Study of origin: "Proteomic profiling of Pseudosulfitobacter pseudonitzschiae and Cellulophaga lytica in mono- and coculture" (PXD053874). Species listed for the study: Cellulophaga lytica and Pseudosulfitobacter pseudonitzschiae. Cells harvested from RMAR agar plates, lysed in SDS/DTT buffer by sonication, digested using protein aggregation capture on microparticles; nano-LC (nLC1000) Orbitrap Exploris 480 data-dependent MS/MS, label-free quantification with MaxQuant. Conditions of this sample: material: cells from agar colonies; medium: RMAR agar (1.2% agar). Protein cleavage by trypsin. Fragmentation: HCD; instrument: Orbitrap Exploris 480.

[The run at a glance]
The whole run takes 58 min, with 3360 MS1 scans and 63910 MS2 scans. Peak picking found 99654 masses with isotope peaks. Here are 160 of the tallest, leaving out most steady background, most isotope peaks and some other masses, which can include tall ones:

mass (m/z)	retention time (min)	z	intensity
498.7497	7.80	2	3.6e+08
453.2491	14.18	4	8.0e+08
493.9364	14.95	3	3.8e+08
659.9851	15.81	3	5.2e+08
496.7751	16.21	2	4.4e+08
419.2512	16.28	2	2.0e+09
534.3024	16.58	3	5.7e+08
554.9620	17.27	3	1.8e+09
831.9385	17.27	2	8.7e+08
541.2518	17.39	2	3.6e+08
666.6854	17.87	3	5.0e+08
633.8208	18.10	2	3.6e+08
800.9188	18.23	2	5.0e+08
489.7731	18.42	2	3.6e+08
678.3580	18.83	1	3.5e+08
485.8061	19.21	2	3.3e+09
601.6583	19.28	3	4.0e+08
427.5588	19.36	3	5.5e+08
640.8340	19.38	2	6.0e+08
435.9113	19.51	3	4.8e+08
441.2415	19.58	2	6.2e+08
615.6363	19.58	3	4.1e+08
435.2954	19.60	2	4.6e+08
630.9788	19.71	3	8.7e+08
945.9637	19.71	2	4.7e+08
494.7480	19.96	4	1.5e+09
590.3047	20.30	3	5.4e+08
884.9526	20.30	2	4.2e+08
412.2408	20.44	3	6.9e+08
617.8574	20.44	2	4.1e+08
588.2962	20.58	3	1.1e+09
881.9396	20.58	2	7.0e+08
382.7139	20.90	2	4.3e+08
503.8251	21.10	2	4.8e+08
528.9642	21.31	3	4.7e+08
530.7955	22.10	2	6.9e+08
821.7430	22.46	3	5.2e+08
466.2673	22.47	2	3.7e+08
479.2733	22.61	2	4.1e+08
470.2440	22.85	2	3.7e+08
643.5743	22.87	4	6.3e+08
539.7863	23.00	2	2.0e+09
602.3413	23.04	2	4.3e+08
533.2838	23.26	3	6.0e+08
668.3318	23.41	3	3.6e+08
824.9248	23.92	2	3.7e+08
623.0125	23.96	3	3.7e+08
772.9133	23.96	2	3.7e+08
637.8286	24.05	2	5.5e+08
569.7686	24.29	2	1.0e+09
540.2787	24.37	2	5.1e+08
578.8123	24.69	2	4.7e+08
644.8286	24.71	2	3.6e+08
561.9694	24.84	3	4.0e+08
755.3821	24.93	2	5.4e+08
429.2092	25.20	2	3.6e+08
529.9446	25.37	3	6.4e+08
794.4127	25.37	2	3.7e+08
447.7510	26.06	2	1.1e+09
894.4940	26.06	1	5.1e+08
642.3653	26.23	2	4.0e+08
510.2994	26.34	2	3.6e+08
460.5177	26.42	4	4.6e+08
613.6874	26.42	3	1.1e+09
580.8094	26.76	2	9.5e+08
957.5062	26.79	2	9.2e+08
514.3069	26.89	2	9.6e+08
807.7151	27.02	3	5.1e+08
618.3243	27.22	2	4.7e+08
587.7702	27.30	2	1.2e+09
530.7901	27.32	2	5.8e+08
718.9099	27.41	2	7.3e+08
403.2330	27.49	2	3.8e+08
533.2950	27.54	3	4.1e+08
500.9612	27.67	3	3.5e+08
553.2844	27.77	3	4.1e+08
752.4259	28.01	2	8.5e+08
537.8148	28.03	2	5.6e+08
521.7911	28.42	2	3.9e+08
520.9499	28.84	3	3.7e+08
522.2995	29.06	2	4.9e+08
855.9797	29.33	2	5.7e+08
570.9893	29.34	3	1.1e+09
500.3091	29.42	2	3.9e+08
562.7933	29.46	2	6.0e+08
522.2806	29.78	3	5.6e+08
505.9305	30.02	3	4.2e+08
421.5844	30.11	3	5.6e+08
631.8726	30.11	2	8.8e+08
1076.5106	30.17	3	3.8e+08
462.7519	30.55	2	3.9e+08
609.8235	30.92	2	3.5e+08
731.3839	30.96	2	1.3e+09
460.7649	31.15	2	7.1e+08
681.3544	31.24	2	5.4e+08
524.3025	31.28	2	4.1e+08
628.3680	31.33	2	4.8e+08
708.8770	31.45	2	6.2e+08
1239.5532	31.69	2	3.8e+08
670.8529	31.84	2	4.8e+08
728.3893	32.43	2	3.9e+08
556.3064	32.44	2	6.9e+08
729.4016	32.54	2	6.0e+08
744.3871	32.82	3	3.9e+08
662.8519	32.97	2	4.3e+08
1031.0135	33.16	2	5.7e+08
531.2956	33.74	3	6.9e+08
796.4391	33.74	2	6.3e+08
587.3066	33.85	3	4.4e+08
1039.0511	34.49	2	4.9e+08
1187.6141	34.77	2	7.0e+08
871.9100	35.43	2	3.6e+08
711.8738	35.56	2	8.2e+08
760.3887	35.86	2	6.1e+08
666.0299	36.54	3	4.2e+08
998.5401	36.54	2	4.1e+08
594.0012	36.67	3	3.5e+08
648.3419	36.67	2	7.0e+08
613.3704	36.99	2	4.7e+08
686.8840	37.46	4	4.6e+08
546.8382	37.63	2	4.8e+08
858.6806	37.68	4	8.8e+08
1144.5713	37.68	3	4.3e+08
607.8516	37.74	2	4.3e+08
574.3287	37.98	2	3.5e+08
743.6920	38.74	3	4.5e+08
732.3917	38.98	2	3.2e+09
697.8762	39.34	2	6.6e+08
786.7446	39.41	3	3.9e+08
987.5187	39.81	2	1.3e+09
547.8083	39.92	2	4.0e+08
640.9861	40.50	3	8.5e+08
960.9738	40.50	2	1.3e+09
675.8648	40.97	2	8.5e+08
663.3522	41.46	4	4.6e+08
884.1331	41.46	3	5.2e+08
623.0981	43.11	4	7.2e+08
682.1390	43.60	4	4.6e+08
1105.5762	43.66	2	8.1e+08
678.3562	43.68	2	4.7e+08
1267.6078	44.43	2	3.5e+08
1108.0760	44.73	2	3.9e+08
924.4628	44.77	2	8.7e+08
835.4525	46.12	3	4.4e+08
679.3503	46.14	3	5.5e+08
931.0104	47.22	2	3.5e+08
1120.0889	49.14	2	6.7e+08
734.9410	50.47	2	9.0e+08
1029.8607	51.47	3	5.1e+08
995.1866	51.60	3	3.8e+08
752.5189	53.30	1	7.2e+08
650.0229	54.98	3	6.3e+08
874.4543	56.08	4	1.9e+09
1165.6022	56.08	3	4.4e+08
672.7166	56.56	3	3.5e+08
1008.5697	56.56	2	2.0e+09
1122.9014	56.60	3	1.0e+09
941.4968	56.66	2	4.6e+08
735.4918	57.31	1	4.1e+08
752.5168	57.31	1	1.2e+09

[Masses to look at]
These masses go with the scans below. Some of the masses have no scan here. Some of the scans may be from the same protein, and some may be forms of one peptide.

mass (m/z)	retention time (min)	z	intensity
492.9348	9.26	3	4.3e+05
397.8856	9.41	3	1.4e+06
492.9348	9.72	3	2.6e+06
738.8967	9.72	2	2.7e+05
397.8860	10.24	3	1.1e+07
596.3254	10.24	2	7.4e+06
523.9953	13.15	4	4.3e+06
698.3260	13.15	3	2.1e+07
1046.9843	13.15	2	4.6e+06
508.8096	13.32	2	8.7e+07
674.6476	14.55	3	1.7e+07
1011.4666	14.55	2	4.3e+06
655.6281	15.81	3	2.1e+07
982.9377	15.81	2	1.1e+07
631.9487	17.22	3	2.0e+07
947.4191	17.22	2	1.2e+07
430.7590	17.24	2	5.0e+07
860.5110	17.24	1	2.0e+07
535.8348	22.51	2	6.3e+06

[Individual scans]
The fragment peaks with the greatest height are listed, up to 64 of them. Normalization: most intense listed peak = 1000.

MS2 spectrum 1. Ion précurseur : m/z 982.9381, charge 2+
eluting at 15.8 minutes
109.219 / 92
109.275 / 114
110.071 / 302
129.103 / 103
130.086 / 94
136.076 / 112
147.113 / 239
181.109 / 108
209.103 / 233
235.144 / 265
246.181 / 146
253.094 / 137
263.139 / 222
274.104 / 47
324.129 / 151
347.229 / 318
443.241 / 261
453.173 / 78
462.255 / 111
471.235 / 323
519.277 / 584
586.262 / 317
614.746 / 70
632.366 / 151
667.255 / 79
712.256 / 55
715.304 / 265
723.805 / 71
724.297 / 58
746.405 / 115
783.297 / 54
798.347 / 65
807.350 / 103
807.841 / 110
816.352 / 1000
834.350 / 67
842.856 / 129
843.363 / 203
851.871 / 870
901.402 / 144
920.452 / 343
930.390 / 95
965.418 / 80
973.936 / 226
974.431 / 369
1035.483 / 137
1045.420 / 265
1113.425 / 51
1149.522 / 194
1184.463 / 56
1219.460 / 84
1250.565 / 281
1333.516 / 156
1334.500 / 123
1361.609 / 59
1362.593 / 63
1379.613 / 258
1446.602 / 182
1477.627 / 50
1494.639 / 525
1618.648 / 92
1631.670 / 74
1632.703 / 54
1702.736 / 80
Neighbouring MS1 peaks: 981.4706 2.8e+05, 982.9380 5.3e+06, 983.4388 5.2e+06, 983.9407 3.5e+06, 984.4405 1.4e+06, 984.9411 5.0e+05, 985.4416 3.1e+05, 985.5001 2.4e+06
Matched peaks:
147.113 → y1 +K
246.181 → y2 +V
347.229 → y3 +T
462.255 → y4 +D
519.277 → y5 +G
632.366 → y6 +I
746.405 → y7 +N
920.452 → y8 +C[+71.0371]
1035.483 → y9 +D
1149.522 → y10 +N
1250.565 → y11 +T
1379.613 → y12 +E
1494.639 → y13 +D
1702.736 → y15 +AH
851.871 → y15++
901.402 → y16++ +V
263.139 → b2 +YV
471.235 → b4 +AH
586.262 → b5 +D
715.304 → b6 +E
816.352 → b7 +T
930.390 → b8 +N
1045.420 → b9 +D
1219.460 → b10 +C[+71.0371]
1333.516 → b11 +N
667.255 → b11++
1446.602 → b12 +I
723.805 → b12++
1618.648 → b14 +GD
129.103 → y1-H2O
130.086 → y1-NH3
1361.609 → y12-H2O
1362.593 → y12-NH3
807.350 → y14-H2O++
807.841 → y14-NH3++
843.363 → y15-NH3++
798.347 → b7-H2O
235.144 → a2
443.241 → a4
973.936 → prec-H2O++
974.431 → prec-NH3++
181.109 → internal-AH-CO
209.103 → internal-AH
253.094 → internal-HD
274.104 → internal-GDT
324.129 → internal-AHD
453.173 → internal-AHDE
110.071 → imm H
136.076 → imm Y
Peptide candidates: {"YVAHDETNDC[+71.0371]NIGDTVK": "highly likely, 90%"}

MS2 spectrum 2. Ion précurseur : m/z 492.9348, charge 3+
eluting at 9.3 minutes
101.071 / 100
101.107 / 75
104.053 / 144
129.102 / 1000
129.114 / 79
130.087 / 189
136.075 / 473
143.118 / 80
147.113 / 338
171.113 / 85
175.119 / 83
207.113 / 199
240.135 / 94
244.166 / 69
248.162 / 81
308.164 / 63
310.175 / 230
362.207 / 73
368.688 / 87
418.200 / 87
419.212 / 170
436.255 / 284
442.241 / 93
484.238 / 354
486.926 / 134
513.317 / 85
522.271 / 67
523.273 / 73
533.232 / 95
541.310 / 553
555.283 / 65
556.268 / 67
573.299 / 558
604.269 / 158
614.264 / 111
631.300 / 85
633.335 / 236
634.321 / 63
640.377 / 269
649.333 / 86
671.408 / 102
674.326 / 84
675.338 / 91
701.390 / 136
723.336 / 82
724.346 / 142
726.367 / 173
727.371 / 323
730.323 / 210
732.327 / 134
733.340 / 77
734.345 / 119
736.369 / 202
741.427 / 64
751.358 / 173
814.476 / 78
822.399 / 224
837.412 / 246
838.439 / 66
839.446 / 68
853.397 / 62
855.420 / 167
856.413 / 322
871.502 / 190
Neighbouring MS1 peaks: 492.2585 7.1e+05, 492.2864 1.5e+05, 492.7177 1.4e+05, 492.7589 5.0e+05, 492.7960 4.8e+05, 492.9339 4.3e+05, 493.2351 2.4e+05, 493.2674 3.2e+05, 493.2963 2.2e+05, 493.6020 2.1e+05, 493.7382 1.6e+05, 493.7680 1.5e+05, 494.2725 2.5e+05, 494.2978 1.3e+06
Matched peaks:
147.113 → y1 +K
649.333 → y5
736.369 → y6 +S
368.688 → y6++
837.412 → y7 +T
419.212 → y7++
442.241 → b4
541.310 → b5 +V
640.377 → b6 +V
741.427 → b7 +T
129.102 → y1-H2O
130.087 → y1-NH3
362.207 → b7-H2O++
513.317 → a5
486.926 → prec-H2O+++
101.107 → imm K
104.053 → imm M
129.114 → imm R
Peptide candidates: {"ERVGVVTSNKMEK": "almost certain, 99%"}

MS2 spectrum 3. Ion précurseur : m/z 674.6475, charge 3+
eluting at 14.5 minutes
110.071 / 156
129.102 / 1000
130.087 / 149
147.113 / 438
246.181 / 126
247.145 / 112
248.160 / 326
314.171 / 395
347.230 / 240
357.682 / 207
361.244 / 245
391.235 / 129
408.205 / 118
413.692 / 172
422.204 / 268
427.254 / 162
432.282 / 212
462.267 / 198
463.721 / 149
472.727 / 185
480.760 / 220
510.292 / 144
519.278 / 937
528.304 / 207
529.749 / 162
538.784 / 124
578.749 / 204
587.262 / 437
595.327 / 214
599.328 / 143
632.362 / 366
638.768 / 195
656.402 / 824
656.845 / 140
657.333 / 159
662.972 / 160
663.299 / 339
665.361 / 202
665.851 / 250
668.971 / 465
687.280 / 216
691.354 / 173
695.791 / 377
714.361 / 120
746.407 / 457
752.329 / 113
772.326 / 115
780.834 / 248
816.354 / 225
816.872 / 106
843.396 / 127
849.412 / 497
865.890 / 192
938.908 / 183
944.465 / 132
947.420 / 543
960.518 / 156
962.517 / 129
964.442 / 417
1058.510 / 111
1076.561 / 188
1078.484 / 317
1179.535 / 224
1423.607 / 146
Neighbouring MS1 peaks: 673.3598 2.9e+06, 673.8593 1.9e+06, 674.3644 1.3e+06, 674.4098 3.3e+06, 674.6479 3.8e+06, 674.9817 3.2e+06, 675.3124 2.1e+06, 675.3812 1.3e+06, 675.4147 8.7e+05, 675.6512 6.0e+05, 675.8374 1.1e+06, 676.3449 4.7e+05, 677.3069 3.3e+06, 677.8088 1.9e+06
Relative to scan 1, the neutral mass is about 57.06 Da heavier. Recurring here: that scan's y1, y2, y3, y5, y6 and y7. Shifted by that mass, divided by the ion's charge: scan 1's b11++ to 695.791 (b12++ here), b12++ to 752.329 (b13++ here).
Matched peaks:
147.113 → y1 +K
246.181 → y2 +V
347.230 → y3 +T
519.278 → y5 +GD
632.362 → y6 +I
746.407 → y7 +N
849.412 → y8 +C
964.442 → y9 +D
1078.484 → y10 +N
1179.535 → y11 +T
1423.607 → y13 +DE
816.354 → y15++ +AH
865.890 → y16++ +V
947.420 → y17++ +Y
391.235 → b3 +KYV
462.267 → b4 +A
599.328 → b5 +H
714.361 → b6 +D
357.682 → b6++
843.396 → b7 +E
422.204 → b7++
472.727 → b8++ +T
529.749 → b9++ +N
587.262 → b10++ +D
638.768 → b11++ +C
695.791 → b12++ +N
752.329 → b13++ +I
780.834 → b14++ +G
129.102 → y1-H2O
130.087 → y1-NH3
938.908 → y17-NH3++
413.692 → b7-NH3++
463.721 → b8-H2O++
578.749 → b10-NH3++
687.280 → b12-NH3++
772.326 → b14-NH3++
668.971 → prec-NH3+++
110.071 → imm H
Peptide candidates: {"KYVAHDETNDCNIGDTVK": "highly likely, 90%"}

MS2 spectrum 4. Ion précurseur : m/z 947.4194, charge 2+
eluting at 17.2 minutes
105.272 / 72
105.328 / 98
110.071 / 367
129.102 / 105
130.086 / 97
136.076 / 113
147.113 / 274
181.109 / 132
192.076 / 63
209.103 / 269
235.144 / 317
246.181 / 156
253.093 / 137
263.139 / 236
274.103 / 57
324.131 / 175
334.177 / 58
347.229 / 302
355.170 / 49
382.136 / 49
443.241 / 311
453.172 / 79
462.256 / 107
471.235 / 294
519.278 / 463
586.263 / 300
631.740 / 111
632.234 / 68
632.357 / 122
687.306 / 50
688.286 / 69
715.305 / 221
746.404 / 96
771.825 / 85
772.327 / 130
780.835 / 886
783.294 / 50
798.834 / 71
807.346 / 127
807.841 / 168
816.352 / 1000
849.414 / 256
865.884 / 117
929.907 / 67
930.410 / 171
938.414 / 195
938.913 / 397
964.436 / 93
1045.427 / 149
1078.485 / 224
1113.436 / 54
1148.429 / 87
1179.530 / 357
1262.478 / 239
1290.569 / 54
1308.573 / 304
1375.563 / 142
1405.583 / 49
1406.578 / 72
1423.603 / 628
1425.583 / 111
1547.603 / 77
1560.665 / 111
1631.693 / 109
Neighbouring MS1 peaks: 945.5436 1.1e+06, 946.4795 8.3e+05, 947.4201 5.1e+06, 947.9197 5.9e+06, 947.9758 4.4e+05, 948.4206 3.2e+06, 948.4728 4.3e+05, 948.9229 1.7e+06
Against scan 1, this peptide measures about 71.04 Da lighter. Recurring here: that scan's b9, y1, y2, y3, y4, y5, y6 and y7. Moved by the same mass, divided by the ion's charge: that scan's b10 to 1148.429, b11 to 1262.478, b11++ to 631.740, b12 to 1375.563, b12++ to 688.286.
Matched peaks:
147.113 → y1 +K
246.181 → y2 +V
347.229 → y3 +T
462.256 → y4 +D
519.278 → y5 +G
632.357 → y6 +I
746.404 → y7 +N
849.414 → y8 +C
964.436 → y9 +D
1078.485 → y10 +N
1179.530 → y11 +T
1308.573 → y12 +E
1423.603 → y13 +D
1560.665 → y14 +H
780.835 → y14++
1631.693 → y15 +A
865.884 → y16++ +V
263.139 → b2 +YV
334.177 → b3 +A
471.235 → b4 +H
586.263 → b5 +D
715.305 → b6 +E
816.352 → b7 +T
1045.427 → b9 +ND
1148.429 → b10 +C
1262.478 → b11 +N
631.740 → b11++
1375.563 → b12 +I
688.286 → b12++
1547.603 → b14 +GD
129.102 → y1-H2O
130.086 → y1-NH3
1290.569 → y12-H2O
1405.583 → y13-H2O
1406.578 → y13-NH3
771.825 → y14-H2O++
772.327 → y14-NH3++
807.346 → y15-H2O++
807.841 → y15-NH3++
235.144 → a2
443.241 → a4
687.306 → a6
938.414 → prec-H2O++
938.913 → prec-NH3++
181.109 → internal-AH-CO
209.103 → internal-AH
253.093 → internal-HD
274.103 → internal-GDT
324.131 → internal-AHD
382.136 → internal-HDE
453.172 → internal-AHDE
110.071 → imm H
136.076 → imm Y
Peptide candidates: {"YVAHDETNDCNIGDTVK": "highly likely, 90%"}

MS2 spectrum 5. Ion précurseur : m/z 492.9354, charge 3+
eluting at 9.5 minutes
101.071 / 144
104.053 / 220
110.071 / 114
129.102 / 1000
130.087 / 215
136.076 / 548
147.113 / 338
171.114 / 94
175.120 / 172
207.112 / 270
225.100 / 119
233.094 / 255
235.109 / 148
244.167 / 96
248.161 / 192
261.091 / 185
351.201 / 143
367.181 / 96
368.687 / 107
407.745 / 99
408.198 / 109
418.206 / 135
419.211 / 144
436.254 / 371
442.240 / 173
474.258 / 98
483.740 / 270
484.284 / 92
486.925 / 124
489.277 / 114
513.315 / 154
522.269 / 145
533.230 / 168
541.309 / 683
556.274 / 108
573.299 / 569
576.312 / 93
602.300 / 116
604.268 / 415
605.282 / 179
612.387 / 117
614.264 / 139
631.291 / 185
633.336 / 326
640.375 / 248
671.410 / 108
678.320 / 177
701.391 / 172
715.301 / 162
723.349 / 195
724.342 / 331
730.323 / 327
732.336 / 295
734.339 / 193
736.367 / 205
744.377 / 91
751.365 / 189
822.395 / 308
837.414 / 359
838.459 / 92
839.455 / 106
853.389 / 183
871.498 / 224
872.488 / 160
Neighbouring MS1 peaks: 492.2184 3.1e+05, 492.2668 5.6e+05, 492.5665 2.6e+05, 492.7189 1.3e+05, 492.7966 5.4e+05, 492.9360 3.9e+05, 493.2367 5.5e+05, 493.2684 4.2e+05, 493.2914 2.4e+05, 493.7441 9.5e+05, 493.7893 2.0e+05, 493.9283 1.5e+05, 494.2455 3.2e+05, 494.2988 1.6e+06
Same precursor as scan 2 and at about the same time. The peaks in common include scan 2's b4, b5, b6, y1, y6, y6++, y7 and y7++.
Matched peaks:
147.113 → y1 +K
736.367 → y6
368.687 → y6++
837.414 → y7 +T
419.211 → y7++
442.240 → b4
541.309 → b5 +V
640.375 → b6 +V
129.102 → y1-H2O
130.087 → y1-NH3
513.315 → a5
612.387 → a6
486.925 → prec-H2O+++
104.053 → imm M
Peptide candidates: {"ERVGVVTSNKMEK": "highly likely, 90%"}
Probable second peptide in the scan: KEMQNLQADNER, 3+, precursor 492.57. Ions: y1 175.120, y3 418.206, y4 533.230, y5 604.268, b5 631.291, b6 744.377

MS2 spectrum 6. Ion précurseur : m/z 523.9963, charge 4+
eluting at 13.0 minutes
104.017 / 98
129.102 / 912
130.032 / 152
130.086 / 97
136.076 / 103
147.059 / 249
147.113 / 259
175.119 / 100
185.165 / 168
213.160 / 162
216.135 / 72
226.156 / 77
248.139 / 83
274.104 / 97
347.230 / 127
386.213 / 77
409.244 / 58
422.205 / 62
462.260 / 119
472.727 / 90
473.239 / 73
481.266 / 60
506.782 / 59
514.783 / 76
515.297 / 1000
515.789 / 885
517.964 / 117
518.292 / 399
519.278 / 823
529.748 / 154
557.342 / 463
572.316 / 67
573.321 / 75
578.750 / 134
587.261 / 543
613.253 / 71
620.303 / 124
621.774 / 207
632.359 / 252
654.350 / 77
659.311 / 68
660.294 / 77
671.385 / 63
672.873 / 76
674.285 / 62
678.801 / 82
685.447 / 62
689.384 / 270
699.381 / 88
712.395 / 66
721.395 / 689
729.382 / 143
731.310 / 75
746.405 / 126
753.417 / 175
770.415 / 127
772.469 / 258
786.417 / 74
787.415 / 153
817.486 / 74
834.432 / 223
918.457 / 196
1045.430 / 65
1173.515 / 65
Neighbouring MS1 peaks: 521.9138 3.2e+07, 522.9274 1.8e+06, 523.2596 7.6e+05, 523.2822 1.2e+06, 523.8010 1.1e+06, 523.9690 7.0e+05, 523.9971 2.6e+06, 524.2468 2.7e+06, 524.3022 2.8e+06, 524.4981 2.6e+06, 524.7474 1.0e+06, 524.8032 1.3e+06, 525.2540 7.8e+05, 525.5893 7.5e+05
Relative to scan 3, the neutral mass is about 71.04 Da heavier. Shared peaks include that scan's b8++, b9++, b10++, y1, y3, y5, y6 and y7. Shifted by that mass, divided by the ion's charge: that scan's b11++ to 674.285, b12++ to 731.310.
Matched peaks:
147.113 → y1 +K
347.230 → y3 +TV
462.260 → y4 +D
519.278 → y5 +G
632.359 → y6 +I
746.405 → y7 +N
422.205 → b7++
472.727 → b8++ +T
529.748 → b9++ +N
1173.515 → b10 +D
587.261 → b10++
674.285 → b11++ +C[+71.0371]
731.310 → b12++ +N
129.102 → y1-H2O
130.086 → y1-NH3
729.382 → y7-NH3
578.750 → b10-NH3++
274.104 → internal-GDT
136.076 → imm Y
Peptide candidates: {"KYVAHDETNDC[+71.0371]NIGDTVK": "highly likely, 90%"}

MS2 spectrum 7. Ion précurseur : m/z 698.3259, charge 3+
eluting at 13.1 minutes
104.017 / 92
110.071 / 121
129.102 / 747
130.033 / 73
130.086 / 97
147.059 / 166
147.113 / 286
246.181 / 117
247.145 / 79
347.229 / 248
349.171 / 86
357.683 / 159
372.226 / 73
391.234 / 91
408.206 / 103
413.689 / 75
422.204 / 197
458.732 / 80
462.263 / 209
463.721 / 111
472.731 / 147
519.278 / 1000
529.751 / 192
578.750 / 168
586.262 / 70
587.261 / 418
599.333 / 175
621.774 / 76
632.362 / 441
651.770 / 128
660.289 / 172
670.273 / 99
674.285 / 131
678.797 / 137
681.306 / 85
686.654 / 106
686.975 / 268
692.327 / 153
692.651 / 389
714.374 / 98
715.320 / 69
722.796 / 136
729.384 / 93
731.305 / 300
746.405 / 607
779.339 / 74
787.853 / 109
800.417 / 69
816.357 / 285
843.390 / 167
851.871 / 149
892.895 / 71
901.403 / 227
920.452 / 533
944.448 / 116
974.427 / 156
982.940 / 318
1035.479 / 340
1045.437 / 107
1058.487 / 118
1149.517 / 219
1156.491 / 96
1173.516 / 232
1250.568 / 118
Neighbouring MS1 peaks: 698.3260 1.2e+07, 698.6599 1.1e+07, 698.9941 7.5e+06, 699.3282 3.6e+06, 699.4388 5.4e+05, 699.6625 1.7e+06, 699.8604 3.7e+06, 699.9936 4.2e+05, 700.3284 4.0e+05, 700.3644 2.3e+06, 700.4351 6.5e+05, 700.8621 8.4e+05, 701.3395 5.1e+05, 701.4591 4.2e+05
The same neutral mass as scan 6, at another charge and at about the same time. Recurring here: that scan's b10++, b11++, b12++, y1, y3, y5, y6 and y7.
Matched peaks:
147.113 → y1 +K
246.181 → y2 +V
347.229 → y3 +T
519.278 → y5 +GD
632.362 → y6 +I
746.405 → y7 +N
920.452 → y8 +C[+71.0371]
1035.479 → y9 +D
1149.517 → y10 +N
1250.568 → y11 +T
851.871 → y15++
901.403 → y16++ +V
982.940 → y17++ +Y
391.234 → b3 +KYV
599.333 → b5 +AH
357.683 → b6++ +D
422.204 → b7++ +E
944.448 → b8 +T
472.731 → b8++
1058.487 → b9 +N
529.751 → b9++
1173.516 → b10 +D
587.261 → b10++
674.285 → b11++ +C[+71.0371]
731.305 → b12++ +N
787.853 → b13++ +I
816.357 → b14++ +G
129.102 → y1-H2O
130.086 → y1-NH3
729.384 → y7-NH3
681.306 → y12-H2O++
892.895 → y16-NH3++
974.427 → y17-NH3++
349.171 → b6-NH3++
413.689 → b7-NH3++
463.721 → b8-H2O++
1156.491 → b10-NH3
578.750 → b10-NH3++
722.796 → b12-NH3++
779.339 → b13-NH3++
692.327 → prec-H2O+++
692.651 → prec-NH3+++
110.071 → imm H
Peptide candidates: {"KYVAHDETNDC[+71.0371]NIGDTVK": "highly likely, 90%"}

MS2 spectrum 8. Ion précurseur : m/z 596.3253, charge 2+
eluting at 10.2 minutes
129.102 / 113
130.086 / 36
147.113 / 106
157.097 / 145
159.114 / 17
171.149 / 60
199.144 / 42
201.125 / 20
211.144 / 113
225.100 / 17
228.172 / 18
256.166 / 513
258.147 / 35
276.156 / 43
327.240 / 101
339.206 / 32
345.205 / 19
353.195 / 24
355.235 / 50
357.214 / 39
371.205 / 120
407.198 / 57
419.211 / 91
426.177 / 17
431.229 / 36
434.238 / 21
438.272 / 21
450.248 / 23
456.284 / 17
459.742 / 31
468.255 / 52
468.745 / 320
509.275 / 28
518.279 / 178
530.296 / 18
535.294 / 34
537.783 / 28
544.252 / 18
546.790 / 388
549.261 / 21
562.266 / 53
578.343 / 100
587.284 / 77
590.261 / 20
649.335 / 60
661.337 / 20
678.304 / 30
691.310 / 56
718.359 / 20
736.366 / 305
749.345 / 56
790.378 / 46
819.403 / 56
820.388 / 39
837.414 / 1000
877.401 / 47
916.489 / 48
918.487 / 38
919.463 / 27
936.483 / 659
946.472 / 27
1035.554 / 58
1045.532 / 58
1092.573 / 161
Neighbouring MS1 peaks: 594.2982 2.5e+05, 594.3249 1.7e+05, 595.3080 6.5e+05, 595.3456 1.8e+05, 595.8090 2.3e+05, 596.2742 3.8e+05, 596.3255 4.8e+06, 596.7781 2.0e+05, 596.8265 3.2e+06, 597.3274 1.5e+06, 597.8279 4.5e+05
Relative to scan 2, the neutral mass is about 285.15 Da lighter. Shared peaks include that scan's y1, y5, y6, y7 and y7++. Shifted by that mass: that scan's b4 to 157.097 (b2 here), b5 to 256.166 (b3 here), b6 to 355.235 (b4 here), b7 to 456.284 (b5 here).
Matched peaks:
147.113 → y1 +K
276.156 → y2 +E
407.198 → y3 +M
535.294 → y4 +K
649.335 → y5 +N
736.366 → y6 +S
837.414 → y7 +T
419.211 → y7++
936.483 → y8 +V
468.745 → y8++
1035.554 → y9 +V
518.279 → y9++
1092.573 → y10 +G
546.790 → y10++
157.097 → b2 +VG
256.166 → b3 +V
355.235 → b4 +V
456.284 → b5 +T
916.489 → b9
1045.532 → b10 +E
130.086 → y1-NH3
258.147 → y2-H2O
718.359 → y6-H2O
819.403 → y7-H2O
820.388 → y7-NH3
919.463 → y8-NH3
459.742 → y8-H2O++
509.275 → y9-H2O++
537.783 → y10-H2O++
438.272 → b5-H2O
129.102 → a2
228.172 → a3
327.240 → a4
171.149 → internal-VV-CO
199.144 → internal-VV
201.125 → internal-VT
357.214 → internal-GVVT
431.229 → internal-TSNK
Peptide candidates: {"VGVVTSNKMEK": "almost certain, 99%"}
Probable second peptide in the scan: QWQAEDGTTR, 2+, precursor 596.27. Ions: y4 434.238, y5 549.261, y6 678.304, y7 749.345, y8 877.401

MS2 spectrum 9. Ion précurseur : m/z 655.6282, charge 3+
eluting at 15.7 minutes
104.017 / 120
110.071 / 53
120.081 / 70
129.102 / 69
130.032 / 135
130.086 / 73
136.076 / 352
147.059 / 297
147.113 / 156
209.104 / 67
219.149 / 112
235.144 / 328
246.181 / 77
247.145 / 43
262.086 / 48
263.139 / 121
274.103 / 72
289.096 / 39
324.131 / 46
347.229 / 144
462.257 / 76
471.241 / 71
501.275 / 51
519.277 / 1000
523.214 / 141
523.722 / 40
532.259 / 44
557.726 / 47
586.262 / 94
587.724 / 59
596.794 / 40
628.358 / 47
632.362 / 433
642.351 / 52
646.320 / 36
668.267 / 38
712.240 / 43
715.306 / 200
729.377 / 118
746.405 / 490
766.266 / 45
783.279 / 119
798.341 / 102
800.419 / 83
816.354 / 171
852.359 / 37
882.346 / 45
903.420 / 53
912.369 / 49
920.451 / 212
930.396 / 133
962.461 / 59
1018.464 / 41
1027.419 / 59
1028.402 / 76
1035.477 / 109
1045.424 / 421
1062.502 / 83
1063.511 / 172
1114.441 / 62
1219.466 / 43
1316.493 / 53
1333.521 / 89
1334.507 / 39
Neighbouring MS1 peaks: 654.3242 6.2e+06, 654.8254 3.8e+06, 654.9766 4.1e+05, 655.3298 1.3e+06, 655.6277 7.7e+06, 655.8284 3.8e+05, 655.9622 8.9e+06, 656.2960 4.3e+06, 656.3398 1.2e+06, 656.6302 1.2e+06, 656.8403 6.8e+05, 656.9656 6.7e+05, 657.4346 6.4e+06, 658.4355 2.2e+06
The same neutral mass as scan 1, in a different charge state and at about the same time. Recurring here: that scan's y2, y3, y4, y5, y6, y7, y8 and y9.
Matched peaks:
147.113 → y1 +K
246.181 → y2 +V
347.229 → y3 +T
462.257 → y4 +D
519.277 → y5 +G
632.362 → y6 +I
746.405 → y7 +N
920.451 → y8 +C[+71.0371]
1035.477 → y9 +D
263.139 → b2 +YV
586.262 → b5 +AHD
715.306 → b6 +E
816.354 → b7 +T
930.396 → b8 +N
1045.424 → b9 +D
523.214 → b9++
1219.466 → b10 +C[+71.0371]
1333.521 → b11 +N
129.102 → y1-H2O
130.086 → y1-NH3
729.377 → y7-NH3
903.420 → y8-NH3
798.341 → b7-H2O
1027.419 → b9-H2O
1028.402 → b9-NH3
1316.493 → b11-NH3
235.144 → a2
209.104 → internal-AH
274.103 → internal-GDT
289.096 → internal-C[+71.0371]N
324.131 → internal-AHD
110.071 → imm H
136.076 → imm Y
Peptide candidates: {"YVAHDETNDC[+71.0371]NIGDTVK": "highly likely, 90%"}

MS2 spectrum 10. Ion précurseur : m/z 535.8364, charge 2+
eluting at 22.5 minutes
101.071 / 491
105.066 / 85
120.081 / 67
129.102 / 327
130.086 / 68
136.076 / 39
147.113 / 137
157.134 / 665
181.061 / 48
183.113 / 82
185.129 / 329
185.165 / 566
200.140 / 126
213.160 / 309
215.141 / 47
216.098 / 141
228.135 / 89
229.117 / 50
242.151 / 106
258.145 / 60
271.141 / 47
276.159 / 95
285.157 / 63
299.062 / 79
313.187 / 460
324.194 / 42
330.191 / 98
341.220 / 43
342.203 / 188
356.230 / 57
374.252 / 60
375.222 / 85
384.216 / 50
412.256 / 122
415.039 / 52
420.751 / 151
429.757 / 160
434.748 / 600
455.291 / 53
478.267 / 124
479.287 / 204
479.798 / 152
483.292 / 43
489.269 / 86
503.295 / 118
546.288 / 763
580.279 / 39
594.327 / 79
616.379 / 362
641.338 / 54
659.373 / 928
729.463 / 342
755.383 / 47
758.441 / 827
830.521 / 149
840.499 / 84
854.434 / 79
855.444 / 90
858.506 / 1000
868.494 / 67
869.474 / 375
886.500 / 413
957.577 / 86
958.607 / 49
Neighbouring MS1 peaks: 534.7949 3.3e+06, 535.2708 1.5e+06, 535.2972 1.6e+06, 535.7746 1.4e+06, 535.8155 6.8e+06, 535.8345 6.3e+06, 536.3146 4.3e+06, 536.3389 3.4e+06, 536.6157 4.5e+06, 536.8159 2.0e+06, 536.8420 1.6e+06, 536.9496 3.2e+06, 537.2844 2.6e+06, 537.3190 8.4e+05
Matched peaks:
147.113 → y1 +K
374.252 → y3 +RA
503.295 → y4 +E
616.379 → y5 +L
729.463 → y6 +I
858.506 → y7 +E
429.757 → y7++
957.577 → y8 +V
479.287 → y8++
213.160 → b2 +LV
342.203 → b3 +E
455.291 → b4 +I
129.102 → y1-H2O
130.086 → y1-NH3
200.140 → y2-H2O
356.230 → y6-H2O++
840.499 → y7-H2O
420.751 → y7-H2O++
324.194 → b3-H2O
185.165 → a2
Peptide candidates: {"LVEILERAK": "highly likely, 90%"}
Probable second peptide in the scan: ALQVIGNVEK, 2+, precursor 535.82. Ions: b2 185.129, b3 313.187, y3 375.222, b4 412.256, y4 489.269, y5 546.288, y6 659.373, y7 758.441, y8 886.500

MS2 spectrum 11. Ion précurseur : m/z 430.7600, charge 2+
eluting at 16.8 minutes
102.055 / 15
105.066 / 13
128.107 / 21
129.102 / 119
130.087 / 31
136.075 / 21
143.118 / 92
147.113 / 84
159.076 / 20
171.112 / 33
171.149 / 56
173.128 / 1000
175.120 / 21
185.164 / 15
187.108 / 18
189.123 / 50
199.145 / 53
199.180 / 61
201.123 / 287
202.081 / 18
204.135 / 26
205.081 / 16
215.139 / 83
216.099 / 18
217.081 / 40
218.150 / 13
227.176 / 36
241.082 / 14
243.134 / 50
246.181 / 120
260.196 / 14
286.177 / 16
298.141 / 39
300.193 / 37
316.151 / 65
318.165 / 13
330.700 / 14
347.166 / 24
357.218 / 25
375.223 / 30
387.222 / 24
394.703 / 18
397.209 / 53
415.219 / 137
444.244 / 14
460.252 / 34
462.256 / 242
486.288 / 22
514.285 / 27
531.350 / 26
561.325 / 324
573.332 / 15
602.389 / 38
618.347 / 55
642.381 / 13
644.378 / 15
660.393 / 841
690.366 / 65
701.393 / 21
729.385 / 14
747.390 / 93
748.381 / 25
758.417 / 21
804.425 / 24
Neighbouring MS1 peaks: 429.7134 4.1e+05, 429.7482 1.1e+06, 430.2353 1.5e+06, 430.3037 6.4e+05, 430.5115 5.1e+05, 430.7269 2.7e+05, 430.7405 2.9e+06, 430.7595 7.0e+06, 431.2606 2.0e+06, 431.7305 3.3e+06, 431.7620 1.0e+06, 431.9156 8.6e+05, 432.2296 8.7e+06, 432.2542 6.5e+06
Matched peaks:
147.113 → y1 +K
246.181 → y2 +V
375.223 → y3 +E
462.256 → y4 +S
561.325 → y5 +V
660.393 → y6 +V
330.700 → y6++
201.123 → b2 +SI
300.193 → b3 +V
486.288 → b5 +VS
129.102 → y1-H2O
130.087 → y1-NH3
444.244 → y4-H2O
642.381 → y6-H2O
173.128 → a2
171.149 → internal-VV-CO
187.108 → internal-VS
199.145 → internal-VV
217.081 → internal-SE
286.177 → internal-VVS
298.141 → internal-VSE-H2O
316.151 → internal-VSE
415.219 → internal-VVSE
102.055 → imm E
Peptide candidates: {"SIVVSEVK": "almost certain, 99%"}
Probable second peptide in the scan: TGGALLGDR, 2+, precursor 430.24. Ions: b2 159.076, y1 175.120, b3 216.099, y3 347.166, y4 460.252, y5 573.332, y7 701.393, y8 758.417

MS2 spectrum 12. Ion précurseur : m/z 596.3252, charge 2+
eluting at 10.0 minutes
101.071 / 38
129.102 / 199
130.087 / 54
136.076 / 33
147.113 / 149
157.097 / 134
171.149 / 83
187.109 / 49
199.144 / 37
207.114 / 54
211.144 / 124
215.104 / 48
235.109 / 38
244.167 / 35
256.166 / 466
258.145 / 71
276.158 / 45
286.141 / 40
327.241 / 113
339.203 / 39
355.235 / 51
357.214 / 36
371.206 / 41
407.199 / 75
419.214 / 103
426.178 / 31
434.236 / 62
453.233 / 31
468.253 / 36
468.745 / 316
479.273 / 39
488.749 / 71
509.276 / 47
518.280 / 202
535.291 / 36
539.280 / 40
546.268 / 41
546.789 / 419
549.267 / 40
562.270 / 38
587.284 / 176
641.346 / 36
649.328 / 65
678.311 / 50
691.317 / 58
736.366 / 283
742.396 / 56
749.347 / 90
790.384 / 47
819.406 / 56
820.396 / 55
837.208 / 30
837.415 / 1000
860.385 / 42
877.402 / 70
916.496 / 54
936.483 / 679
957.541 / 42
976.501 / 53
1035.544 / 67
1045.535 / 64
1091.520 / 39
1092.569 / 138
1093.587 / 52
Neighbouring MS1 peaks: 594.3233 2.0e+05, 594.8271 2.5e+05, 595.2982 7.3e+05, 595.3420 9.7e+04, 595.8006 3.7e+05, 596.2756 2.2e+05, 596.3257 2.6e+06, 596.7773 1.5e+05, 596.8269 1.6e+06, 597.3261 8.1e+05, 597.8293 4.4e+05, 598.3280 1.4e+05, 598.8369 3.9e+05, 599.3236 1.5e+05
The same precursor as scan 8 and at about the same time. The peaks in common include scan 8's y7, y7++, y8, y8++, y9, y9++, y10 and y10++.
Matched peaks:
147.113 → y1 +K
276.158 → y2 +E
407.199 → y3 +M
535.291 → y4 +K
649.328 → y5 +N
736.366 → y6 +S
837.415 → y7 +T
419.214 → y7++
936.483 → y8 +V
468.745 → y8++
1035.544 → y9 +V
518.280 → y9++
1092.569 → y10 +G
546.789 → y10++
157.097 → b2 +VG
256.166 → b3 +V
355.235 → b4 +V
916.496 → b9
1045.535 → b10 +E
130.087 → y1-NH3
258.145 → y2-H2O
819.406 → y7-H2O
509.276 → y9-H2O++
129.102 → a2
327.241 → a4
171.149 → internal-VV-CO
199.144 → internal-VV
357.214 → internal-GVVT
Peptide candidates: {"VGVVTSNKMEK": "almost certain, 99%"}
Probable second peptide in the scan: QWQAEDGTTR, 2+, precursor 596.27. Ions: y4 434.236, y5 549.267, y6 678.311, y7 749.347, y8 877.402

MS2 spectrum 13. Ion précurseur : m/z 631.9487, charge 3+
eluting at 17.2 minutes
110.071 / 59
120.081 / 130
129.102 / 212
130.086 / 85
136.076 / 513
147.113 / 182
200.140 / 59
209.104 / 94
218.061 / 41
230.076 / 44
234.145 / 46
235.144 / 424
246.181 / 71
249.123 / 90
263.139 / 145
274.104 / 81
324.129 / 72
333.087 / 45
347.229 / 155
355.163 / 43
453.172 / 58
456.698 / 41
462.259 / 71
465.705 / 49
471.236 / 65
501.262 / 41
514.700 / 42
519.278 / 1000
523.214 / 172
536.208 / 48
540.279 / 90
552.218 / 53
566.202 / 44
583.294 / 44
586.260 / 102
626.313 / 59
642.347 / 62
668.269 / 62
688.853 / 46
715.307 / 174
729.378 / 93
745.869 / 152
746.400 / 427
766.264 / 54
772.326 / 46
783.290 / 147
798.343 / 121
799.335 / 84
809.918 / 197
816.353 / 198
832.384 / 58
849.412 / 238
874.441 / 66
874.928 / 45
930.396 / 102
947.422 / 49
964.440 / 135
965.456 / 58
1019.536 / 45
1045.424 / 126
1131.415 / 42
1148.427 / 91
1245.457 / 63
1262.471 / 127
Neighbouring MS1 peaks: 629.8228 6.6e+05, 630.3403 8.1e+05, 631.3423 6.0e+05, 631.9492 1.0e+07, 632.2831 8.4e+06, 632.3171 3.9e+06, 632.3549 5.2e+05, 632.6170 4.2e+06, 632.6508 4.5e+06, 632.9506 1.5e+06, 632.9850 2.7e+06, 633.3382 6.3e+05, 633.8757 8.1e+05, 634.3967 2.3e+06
Same neutral mass as scan 4, in a different charge state and at about the same time. Recurring here: that scan's y1, y2, y3, y4, y5, y7, y8 and y9.
Matched peaks:
147.113 → y1 +K
246.181 → y2 +V
347.229 → y3 +T
462.259 → y4 +D
519.278 → y5 +G
746.400 → y7 +NI
849.412 → y8 +C
964.440 → y9 +D
263.139 → b2 +YV
471.236 → b4 +AH
586.260 → b5 +D
715.307 → b6 +E
816.353 → b7 +T
930.396 → b8 +N
465.705 → b8++
1045.424 → b9 +D
523.214 → b9++
1148.427 → b10 +C
1262.471 → b11 +N
129.102 → y1-H2O
130.086 → y1-NH3
501.262 → y5-H2O
729.378 → y7-NH3
832.384 → y8-NH3
947.422 → y9-NH3
772.326 → y14-NH3++
798.343 → b7-H2O
456.698 → b8-H2O++
514.700 → b9-NH3++
1131.415 → b10-NH3
566.202 → b10-NH3++
1245.457 → b11-NH3
235.144 → a2
209.104 → internal-AH
218.061 → internal-CN
230.076 → internal-ND
274.104 → internal-GDT
324.129 → internal-AHD
333.087 → internal-NDC
453.172 → internal-AHDE
110.071 → imm H
136.076 → imm Y
Peptide candidates: {"YVAHDETNDCNIGDTVK": "highly likely, 90%"}

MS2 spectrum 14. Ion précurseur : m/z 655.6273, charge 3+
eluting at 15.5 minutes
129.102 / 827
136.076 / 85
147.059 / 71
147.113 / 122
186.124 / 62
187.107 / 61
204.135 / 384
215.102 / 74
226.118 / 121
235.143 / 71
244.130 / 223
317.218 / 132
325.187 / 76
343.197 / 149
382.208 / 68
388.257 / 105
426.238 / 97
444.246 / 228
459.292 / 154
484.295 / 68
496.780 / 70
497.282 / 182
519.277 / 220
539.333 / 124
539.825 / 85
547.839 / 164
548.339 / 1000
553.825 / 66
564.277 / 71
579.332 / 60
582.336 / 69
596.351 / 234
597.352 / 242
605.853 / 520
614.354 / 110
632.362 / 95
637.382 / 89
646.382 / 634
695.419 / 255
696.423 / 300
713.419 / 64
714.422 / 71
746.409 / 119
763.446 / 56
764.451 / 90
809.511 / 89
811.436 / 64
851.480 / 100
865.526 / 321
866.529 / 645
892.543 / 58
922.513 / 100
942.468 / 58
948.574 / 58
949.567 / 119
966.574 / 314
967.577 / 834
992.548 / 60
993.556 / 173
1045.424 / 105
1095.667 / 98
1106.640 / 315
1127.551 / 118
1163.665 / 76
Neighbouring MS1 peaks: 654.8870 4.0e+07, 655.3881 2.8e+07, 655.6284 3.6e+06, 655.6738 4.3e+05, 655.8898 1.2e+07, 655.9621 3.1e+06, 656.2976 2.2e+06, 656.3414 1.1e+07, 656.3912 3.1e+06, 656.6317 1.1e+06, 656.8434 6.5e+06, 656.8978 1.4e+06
The same neutral mass as scan 1, at another charge and at about the same time. Recurring here: scan 1's b9, y1, y5, y6 and y7.
Matched peaks:
147.113 → y1 +K
519.277 → y5
632.362 → y6 +I
746.409 → y7 +N
1045.424 → b9
129.102 → y1-H2O
444.246 → y4-H2O
614.354 → y6-H2O
235.143 → a2
136.076 → imm Y
Peptide candidates: {"YVAHDETNDC[+71.0371]NIGDTVK": "highly likely, 90%"}
Probable second peptide in the scan: VDKTGIVHAAIGK, 2+, precursor 654.89. Ions: y2 204.135, b2 215.102, y3 317.218, b3 343.197, y4 388.257, y5 459.292, y6 596.351, y7 695.419, b7 713.419, y9 865.526, y10 966.574, b10 992.548

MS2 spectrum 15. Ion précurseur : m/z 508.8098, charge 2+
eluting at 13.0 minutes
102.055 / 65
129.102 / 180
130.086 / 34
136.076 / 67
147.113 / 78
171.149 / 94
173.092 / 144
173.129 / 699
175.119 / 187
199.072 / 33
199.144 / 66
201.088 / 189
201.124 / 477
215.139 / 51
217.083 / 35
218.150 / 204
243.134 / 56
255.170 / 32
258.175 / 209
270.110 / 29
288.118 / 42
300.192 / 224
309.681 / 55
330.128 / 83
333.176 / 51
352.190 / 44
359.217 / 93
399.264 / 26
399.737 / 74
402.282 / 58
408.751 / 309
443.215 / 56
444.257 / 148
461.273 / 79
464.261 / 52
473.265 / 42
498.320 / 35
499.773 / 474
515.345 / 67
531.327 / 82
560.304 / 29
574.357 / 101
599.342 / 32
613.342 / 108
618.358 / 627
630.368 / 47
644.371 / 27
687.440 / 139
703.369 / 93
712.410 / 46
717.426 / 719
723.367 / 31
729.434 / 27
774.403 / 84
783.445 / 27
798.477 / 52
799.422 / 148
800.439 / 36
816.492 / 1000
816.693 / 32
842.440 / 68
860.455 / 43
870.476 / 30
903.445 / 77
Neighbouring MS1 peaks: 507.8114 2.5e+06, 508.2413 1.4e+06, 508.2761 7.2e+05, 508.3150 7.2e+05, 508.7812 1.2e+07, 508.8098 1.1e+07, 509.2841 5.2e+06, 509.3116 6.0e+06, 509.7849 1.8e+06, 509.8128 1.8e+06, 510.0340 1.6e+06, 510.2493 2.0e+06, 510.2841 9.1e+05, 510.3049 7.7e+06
Against scan 11, this peptide measures about 156.10 Da heavier. Recurring here: scan 11's b2 and b3. Shifted by that mass: scan 11's y2 to 402.282 (y3 here), y3 to 531.327 (y4 here), y4 to 618.358 (y5 here), y5 to 717.426 (y6 here), y6 to 816.492 (y7 here).
Matched peaks:
175.119 → y1 +R
402.282 → y3 +VK
531.327 → y4 +E
618.358 → y5 +S
309.681 → y5++
717.426 → y6 +V
359.217 → y6++
816.492 → y7 +V
408.751 → y7++
201.124 → b2 +SI
300.192 → b3 +V
399.264 → b4 +V
798.477 → y7-H2O
173.129 → a2
171.149 → internal-VV-CO
199.072 → internal-SE-H2O
199.144 → internal-VV
217.083 → internal-SE
102.055 → imm E
Peptide candidates: {"SIVVSEVKR": "almost certain, 99%"}
Probable second peptide in the scan: AEELLKDAK, 2+, precursor 508.78. Ions: y1 147.113, b2 201.088, y2 218.150, b3 330.128, y3 333.176, b4 443.215, y4 461.273, y5 574.357, y6 687.440, b7 799.422

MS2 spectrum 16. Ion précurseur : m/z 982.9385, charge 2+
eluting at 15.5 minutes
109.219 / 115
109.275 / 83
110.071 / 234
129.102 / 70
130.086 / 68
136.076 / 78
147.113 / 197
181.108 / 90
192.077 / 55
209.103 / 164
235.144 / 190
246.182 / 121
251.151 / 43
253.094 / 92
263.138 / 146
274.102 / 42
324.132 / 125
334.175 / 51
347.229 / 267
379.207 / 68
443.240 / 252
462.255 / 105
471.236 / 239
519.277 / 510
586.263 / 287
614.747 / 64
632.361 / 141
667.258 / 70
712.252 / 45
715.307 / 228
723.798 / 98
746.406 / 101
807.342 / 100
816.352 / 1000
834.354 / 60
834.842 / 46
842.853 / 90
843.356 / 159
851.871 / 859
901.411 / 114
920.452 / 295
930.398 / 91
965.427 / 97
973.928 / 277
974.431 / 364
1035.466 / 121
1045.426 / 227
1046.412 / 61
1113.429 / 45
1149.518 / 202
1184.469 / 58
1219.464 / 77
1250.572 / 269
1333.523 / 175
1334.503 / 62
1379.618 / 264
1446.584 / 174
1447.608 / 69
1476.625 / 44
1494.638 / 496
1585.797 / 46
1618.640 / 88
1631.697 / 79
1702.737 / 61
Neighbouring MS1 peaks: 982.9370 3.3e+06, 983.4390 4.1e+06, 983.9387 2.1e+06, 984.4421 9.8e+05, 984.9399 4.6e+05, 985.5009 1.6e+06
The same neutral mass as scan 9, in a different charge state and at about the same time. Recurring here: that scan's y2, y3, y4, y5, y6, y7, y8 and y9.
Matched peaks:
147.113 → y1 +K
246.182 → y2 +V
347.229 → y3 +T
462.255 → y4 +D
519.277 → y5 +G
632.361 → y6 +I
746.406 → y7 +N
920.452 → y8 +C[+71.0371]
1035.466 → y9 +D
1149.518 → y10 +N
1250.572 → y11 +T
1379.618 → y12 +E
1494.638 → y13 +D
1631.697 → y14 +H
1702.737 → y15 +A
851.871 → y15++
901.411 → y16++ +V
263.138 → b2 +YV
334.175 → b3 +A
471.236 → b4 +H
586.263 → b5 +D
715.307 → b6 +E
816.352 → b7 +T
930.398 → b8 +N
1045.426 → b9 +D
1219.464 → b10 +C[+71.0371]
1333.523 → b11 +N
667.258 → b11++
1446.584 → b12 +I
723.798 → b12++
1618.640 → b14 +GD
129.102 → y1-H2O
130.086 → y1-NH3
1476.625 → y13-H2O
807.342 → y14-H2O++
842.853 → y15-H2O++
843.356 → y15-NH3++
235.144 → a2
443.240 → a4
973.928 → prec-H2O++
974.431 → prec-NH3++
181.108 → internal-AH-CO
209.103 → internal-AH
253.094 → internal-HD
274.102 → internal-GDT
324.132 → internal-AHD
110.071 → imm H
136.076 → imm Y
Peptide candidates: {"YVAHDETNDC[+71.0371]NIGDTVK": "highly likely, 90%"}

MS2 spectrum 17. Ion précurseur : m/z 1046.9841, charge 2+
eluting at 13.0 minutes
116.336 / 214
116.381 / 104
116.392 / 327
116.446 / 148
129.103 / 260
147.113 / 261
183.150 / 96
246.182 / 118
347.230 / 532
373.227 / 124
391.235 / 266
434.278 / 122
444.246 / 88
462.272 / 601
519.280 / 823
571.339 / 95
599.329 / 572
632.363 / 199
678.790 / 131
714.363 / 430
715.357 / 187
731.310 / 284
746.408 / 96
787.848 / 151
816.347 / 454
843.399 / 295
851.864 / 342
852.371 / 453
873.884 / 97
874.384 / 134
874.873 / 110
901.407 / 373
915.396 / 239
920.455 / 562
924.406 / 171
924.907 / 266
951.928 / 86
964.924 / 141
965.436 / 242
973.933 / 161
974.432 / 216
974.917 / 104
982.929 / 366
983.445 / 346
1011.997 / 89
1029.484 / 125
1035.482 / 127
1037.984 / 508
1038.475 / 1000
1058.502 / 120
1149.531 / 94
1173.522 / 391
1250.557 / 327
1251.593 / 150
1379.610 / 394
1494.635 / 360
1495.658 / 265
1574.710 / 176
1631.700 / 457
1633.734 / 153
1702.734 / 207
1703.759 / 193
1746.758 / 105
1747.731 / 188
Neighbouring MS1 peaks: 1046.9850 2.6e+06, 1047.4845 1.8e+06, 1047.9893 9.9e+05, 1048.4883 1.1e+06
The same neutral mass as scan 7, in a different charge state and at about the same time. Recurring here: that scan's y7, y8, y9, y10, y11, y15++, y16++ and y17++.
Matched peaks:
147.113 → y1 +K
246.182 → y2 +V
347.230 → y3 +T
519.280 → y5 +GD
632.363 → y6 +I
746.408 → y7 +N
920.455 → y8 +C[+71.0371]
1035.482 → y9 +D
1149.531 → y10 +N
1250.557 → y11 +T
1379.610 → y12 +E
1494.635 → y13 +D
1702.734 → y15 +AH
851.864 → y15++
901.407 → y16++ +V
982.929 → y17++ +Y
391.235 → b3 +KYV
462.272 → b4 +A
599.329 → b5 +H
714.363 → b6 +D
843.399 → b7 +E
1058.502 → b9 +TN
1173.522 → b10 +D
731.310 → b12++ +C[+71.0371]N
1574.710 → b13 +I
787.848 → b13++
1631.700 → b14 +G
816.347 → b14++
1746.758 → b15 +D
873.884 → b15++
924.406 → b16++ +T
973.933 → b17++ +V
129.103 → y1-H2O
444.246 → y4-H2O
974.432 → y17-NH3++
373.227 → b3-H2O
915.396 → b16-H2O++
964.924 → b17-H2O++
965.436 → b17-NH3++
434.278 → a4
571.339 → a5
1037.984 → prec-H2O++
1038.475 → prec-NH3++
852.371 → y15++ isotope
874.384 → b15++ isotope
924.907 → b16++ isotope
Peptide candidates: {"KYVAHDETNDC[+71.0371]NIGDTVK": "highly likely, 90%"}

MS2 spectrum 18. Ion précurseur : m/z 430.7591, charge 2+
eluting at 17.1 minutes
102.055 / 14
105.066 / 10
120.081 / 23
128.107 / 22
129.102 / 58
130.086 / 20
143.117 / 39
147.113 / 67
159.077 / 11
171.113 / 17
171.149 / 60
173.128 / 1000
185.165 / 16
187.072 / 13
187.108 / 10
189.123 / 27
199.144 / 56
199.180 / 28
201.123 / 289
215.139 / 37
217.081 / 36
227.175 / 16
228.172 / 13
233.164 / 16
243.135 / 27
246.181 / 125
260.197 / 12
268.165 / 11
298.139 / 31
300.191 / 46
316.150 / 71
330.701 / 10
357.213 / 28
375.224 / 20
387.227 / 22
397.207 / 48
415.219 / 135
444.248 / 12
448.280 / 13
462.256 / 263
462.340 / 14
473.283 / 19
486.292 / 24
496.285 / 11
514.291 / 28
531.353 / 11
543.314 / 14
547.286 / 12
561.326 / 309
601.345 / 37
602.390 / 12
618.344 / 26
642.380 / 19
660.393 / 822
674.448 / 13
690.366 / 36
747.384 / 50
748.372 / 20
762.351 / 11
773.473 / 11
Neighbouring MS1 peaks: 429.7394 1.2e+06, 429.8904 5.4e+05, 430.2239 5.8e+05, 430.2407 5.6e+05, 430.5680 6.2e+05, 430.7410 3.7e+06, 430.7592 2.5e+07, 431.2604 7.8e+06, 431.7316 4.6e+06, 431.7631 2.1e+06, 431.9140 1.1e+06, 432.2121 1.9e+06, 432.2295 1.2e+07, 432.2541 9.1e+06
Same precursor as scan 11 and at about the same time. Recurring here: that scan's b5, y1, y2, y3, y4, y5, y6 and y6++.
Matched peaks:
147.113 → y1 +K
246.181 → y2 +V
375.224 → y3 +E
462.256 → y4 +S
561.326 → y5 +V
660.393 → y6 +V
330.701 → y6++
773.473 → y7 +I
201.123 → b2 +SI
300.191 → b3 +V
486.292 → b5 +VS
129.102 → y1-H2O
130.086 → y1-NH3
228.172 → y2-H2O
357.213 → y3-H2O
444.248 → y4-H2O
543.314 → y5-H2O
642.380 → y6-H2O
173.128 → a2
171.149 → internal-VV-CO
187.108 → internal-VS
199.144 → internal-VV
217.081 → internal-SE
298.139 → internal-VSE-H2O
316.150 → internal-VSE
415.219 → internal-VVSE
102.055 → imm E
Peptide candidates: {"SIVVSEVK": "almost certain, 99%"}

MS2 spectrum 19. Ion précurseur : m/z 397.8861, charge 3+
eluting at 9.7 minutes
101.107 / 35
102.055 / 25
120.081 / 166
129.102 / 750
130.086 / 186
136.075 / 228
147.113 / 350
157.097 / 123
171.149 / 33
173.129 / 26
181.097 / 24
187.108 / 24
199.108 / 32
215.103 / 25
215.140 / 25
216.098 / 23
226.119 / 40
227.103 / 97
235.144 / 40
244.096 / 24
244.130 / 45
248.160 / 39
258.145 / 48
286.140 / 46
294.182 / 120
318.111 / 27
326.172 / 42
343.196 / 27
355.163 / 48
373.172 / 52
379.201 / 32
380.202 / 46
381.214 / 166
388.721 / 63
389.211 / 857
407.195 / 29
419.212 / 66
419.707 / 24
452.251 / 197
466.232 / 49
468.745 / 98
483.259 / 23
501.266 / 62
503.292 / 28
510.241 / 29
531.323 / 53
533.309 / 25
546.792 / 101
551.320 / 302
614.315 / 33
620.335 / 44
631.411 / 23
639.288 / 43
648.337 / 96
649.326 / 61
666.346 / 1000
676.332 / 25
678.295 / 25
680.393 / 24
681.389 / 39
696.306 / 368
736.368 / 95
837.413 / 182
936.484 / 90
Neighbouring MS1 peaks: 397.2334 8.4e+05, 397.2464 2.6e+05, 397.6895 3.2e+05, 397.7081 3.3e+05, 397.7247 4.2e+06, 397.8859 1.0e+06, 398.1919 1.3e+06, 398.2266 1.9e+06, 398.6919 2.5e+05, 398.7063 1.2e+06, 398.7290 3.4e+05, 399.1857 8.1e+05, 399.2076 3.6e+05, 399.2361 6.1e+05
The same neutral mass as scan 8, at another charge. The peaks in common include that scan's y1, y3, y6, y7, y7++, y8, y8++ and y10++.
Matched peaks:
147.113 → y1 +K
407.195 → y3 +ME
736.368 → y6 +SNK
837.413 → y7 +T
419.212 → y7++
936.484 → y8 +V
468.745 → y8++
546.792 → y10++ +GV
157.097 → b2 +VG
130.086 → y1-NH3
258.145 → y2-H2O
129.102 → a2
101.107 → imm K
102.055 → imm E
Peptide candidates: {"VGVVTSNKMEK": "almost certain, 99%"}
Probable second peptide in the scan: KDVASFK, 2+, precursor 397.72. Ions: b2 244.130, y2 294.182, b3 343.196, y3 381.214, y4 452.251, b5 501.266, y5 551.320, b6 648.337, y6 666.346

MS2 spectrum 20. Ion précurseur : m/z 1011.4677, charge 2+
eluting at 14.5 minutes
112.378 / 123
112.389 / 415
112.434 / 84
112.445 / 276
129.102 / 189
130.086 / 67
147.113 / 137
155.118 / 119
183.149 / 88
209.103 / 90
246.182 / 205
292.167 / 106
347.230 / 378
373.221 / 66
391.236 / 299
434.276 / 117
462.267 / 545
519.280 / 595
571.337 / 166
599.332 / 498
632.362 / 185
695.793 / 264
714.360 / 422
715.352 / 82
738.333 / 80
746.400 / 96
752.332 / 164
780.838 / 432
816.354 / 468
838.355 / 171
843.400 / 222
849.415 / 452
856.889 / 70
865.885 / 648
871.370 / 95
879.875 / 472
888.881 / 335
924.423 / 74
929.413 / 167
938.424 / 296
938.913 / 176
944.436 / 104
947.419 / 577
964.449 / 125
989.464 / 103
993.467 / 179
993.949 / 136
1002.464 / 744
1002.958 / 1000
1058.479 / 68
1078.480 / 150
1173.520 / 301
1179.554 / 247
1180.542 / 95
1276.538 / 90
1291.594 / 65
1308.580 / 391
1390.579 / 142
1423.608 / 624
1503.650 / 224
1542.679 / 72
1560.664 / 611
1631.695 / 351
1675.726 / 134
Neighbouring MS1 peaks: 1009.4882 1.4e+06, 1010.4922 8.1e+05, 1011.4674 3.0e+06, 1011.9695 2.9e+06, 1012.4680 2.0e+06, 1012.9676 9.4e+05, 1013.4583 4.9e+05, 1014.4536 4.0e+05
The same neutral mass as scan 3, in a different charge state and at about the same time. The peaks in common include that scan's y8, y9, y10, y11, y13, y15++, y16++ and y17++.
Matched peaks:
147.113 → y1 +K
246.182 → y2 +V
347.230 → y3 +T
519.280 → y5 +GD
632.362 → y6 +I
746.400 → y7 +N
849.415 → y8 +C
964.449 → y9 +D
1078.480 → y10 +N
1179.554 → y11 +T
1308.580 → y12 +E
1423.608 → y13 +D
1631.695 → y15 +AH
816.354 → y15++
865.885 → y16++ +V
947.419 → y17++ +Y
292.167 → b2 +KY
391.236 → b3 +V
462.267 → b4 +A
599.332 → b5 +H
714.360 → b6 +D
843.400 → b7 +E
944.436 → b8 +T
1058.479 → b9 +N
1173.520 → b10 +D
1276.538 → b11 +C
1390.579 → b12 +N
695.793 → b12++
1503.650 → b13 +I
752.332 → b13++
1560.664 → b14 +G
780.838 → b14++
1675.726 → b15 +D
838.355 → b15++
888.881 → b16++ +T
938.424 → b17++ +V
129.102 → y1-H2O
130.086 → y1-NH3
856.889 → y16-H2O++
938.913 → y17-NH3++
373.221 → b3-H2O
1542.679 → b14-H2O
879.875 → b16-H2O++
929.413 → b17-H2O++
434.276 → a4
571.337 → a5
1002.464 → prec-H2O++
1002.958 → prec-NH3++
209.103 → internal-AH
Peptide candidates: {"KYVAHDETNDCNIGDTVK": "highly likely, 90%"}

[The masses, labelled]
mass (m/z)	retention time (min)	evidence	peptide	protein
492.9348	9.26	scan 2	ERVGVVTSNKMEK	rpsQ
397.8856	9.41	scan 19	VGVVTSNKMEK	rpsQ
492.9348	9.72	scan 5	ERVGVVTSNKMEK	rpsQ
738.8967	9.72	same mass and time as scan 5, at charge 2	ERVGVVTSNKMEK	rpsQ
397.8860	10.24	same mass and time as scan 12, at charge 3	VGVVTSNKMEK	rpsQ
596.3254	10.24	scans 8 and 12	VGVVTSNKMEK	rpsQ
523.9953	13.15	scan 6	KYVAHDETNDC[+71.0371]NIGDTVK	rpsQ
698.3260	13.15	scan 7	KYVAHDETNDC[+71.0371]NIGDTVK	rpsQ
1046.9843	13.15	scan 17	KYVAHDETNDC[+71.0371]NIGDTVK	rpsQ
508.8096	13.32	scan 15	SIVVSEVKR	rpsQ
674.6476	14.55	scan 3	KYVAHDETNDCNIGDTVK	rpsQ
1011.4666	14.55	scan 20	KYVAHDETNDCNIGDTVK	rpsQ
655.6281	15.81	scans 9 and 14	YVAHDETNDC[+71.0371]NIGDTVK	rpsQ
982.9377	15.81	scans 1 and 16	YVAHDETNDC[+71.0371]NIGDTVK	rpsQ
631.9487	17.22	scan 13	YVAHDETNDCNIGDTVK	rpsQ
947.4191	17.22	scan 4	YVAHDETNDCNIGDTVK	rpsQ
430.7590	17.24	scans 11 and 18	SIVVSEVK	rpsQ
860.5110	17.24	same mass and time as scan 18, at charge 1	SIVVSEVK	rpsQ
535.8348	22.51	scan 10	LVEILERAK	rpsQ

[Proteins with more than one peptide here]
- Scans 1, 2, 3, 4, 5, 6, 7, 8, 9, 10, 11, 12, 13, 14, 15, 16, 17, 18, 19 and 20: 7 peptides of Small ribosomal subunit protein uS17 (rpsQ, F0RF01). These scans cover residues 9-30, 45-62 and 77-85 of its 85 residues.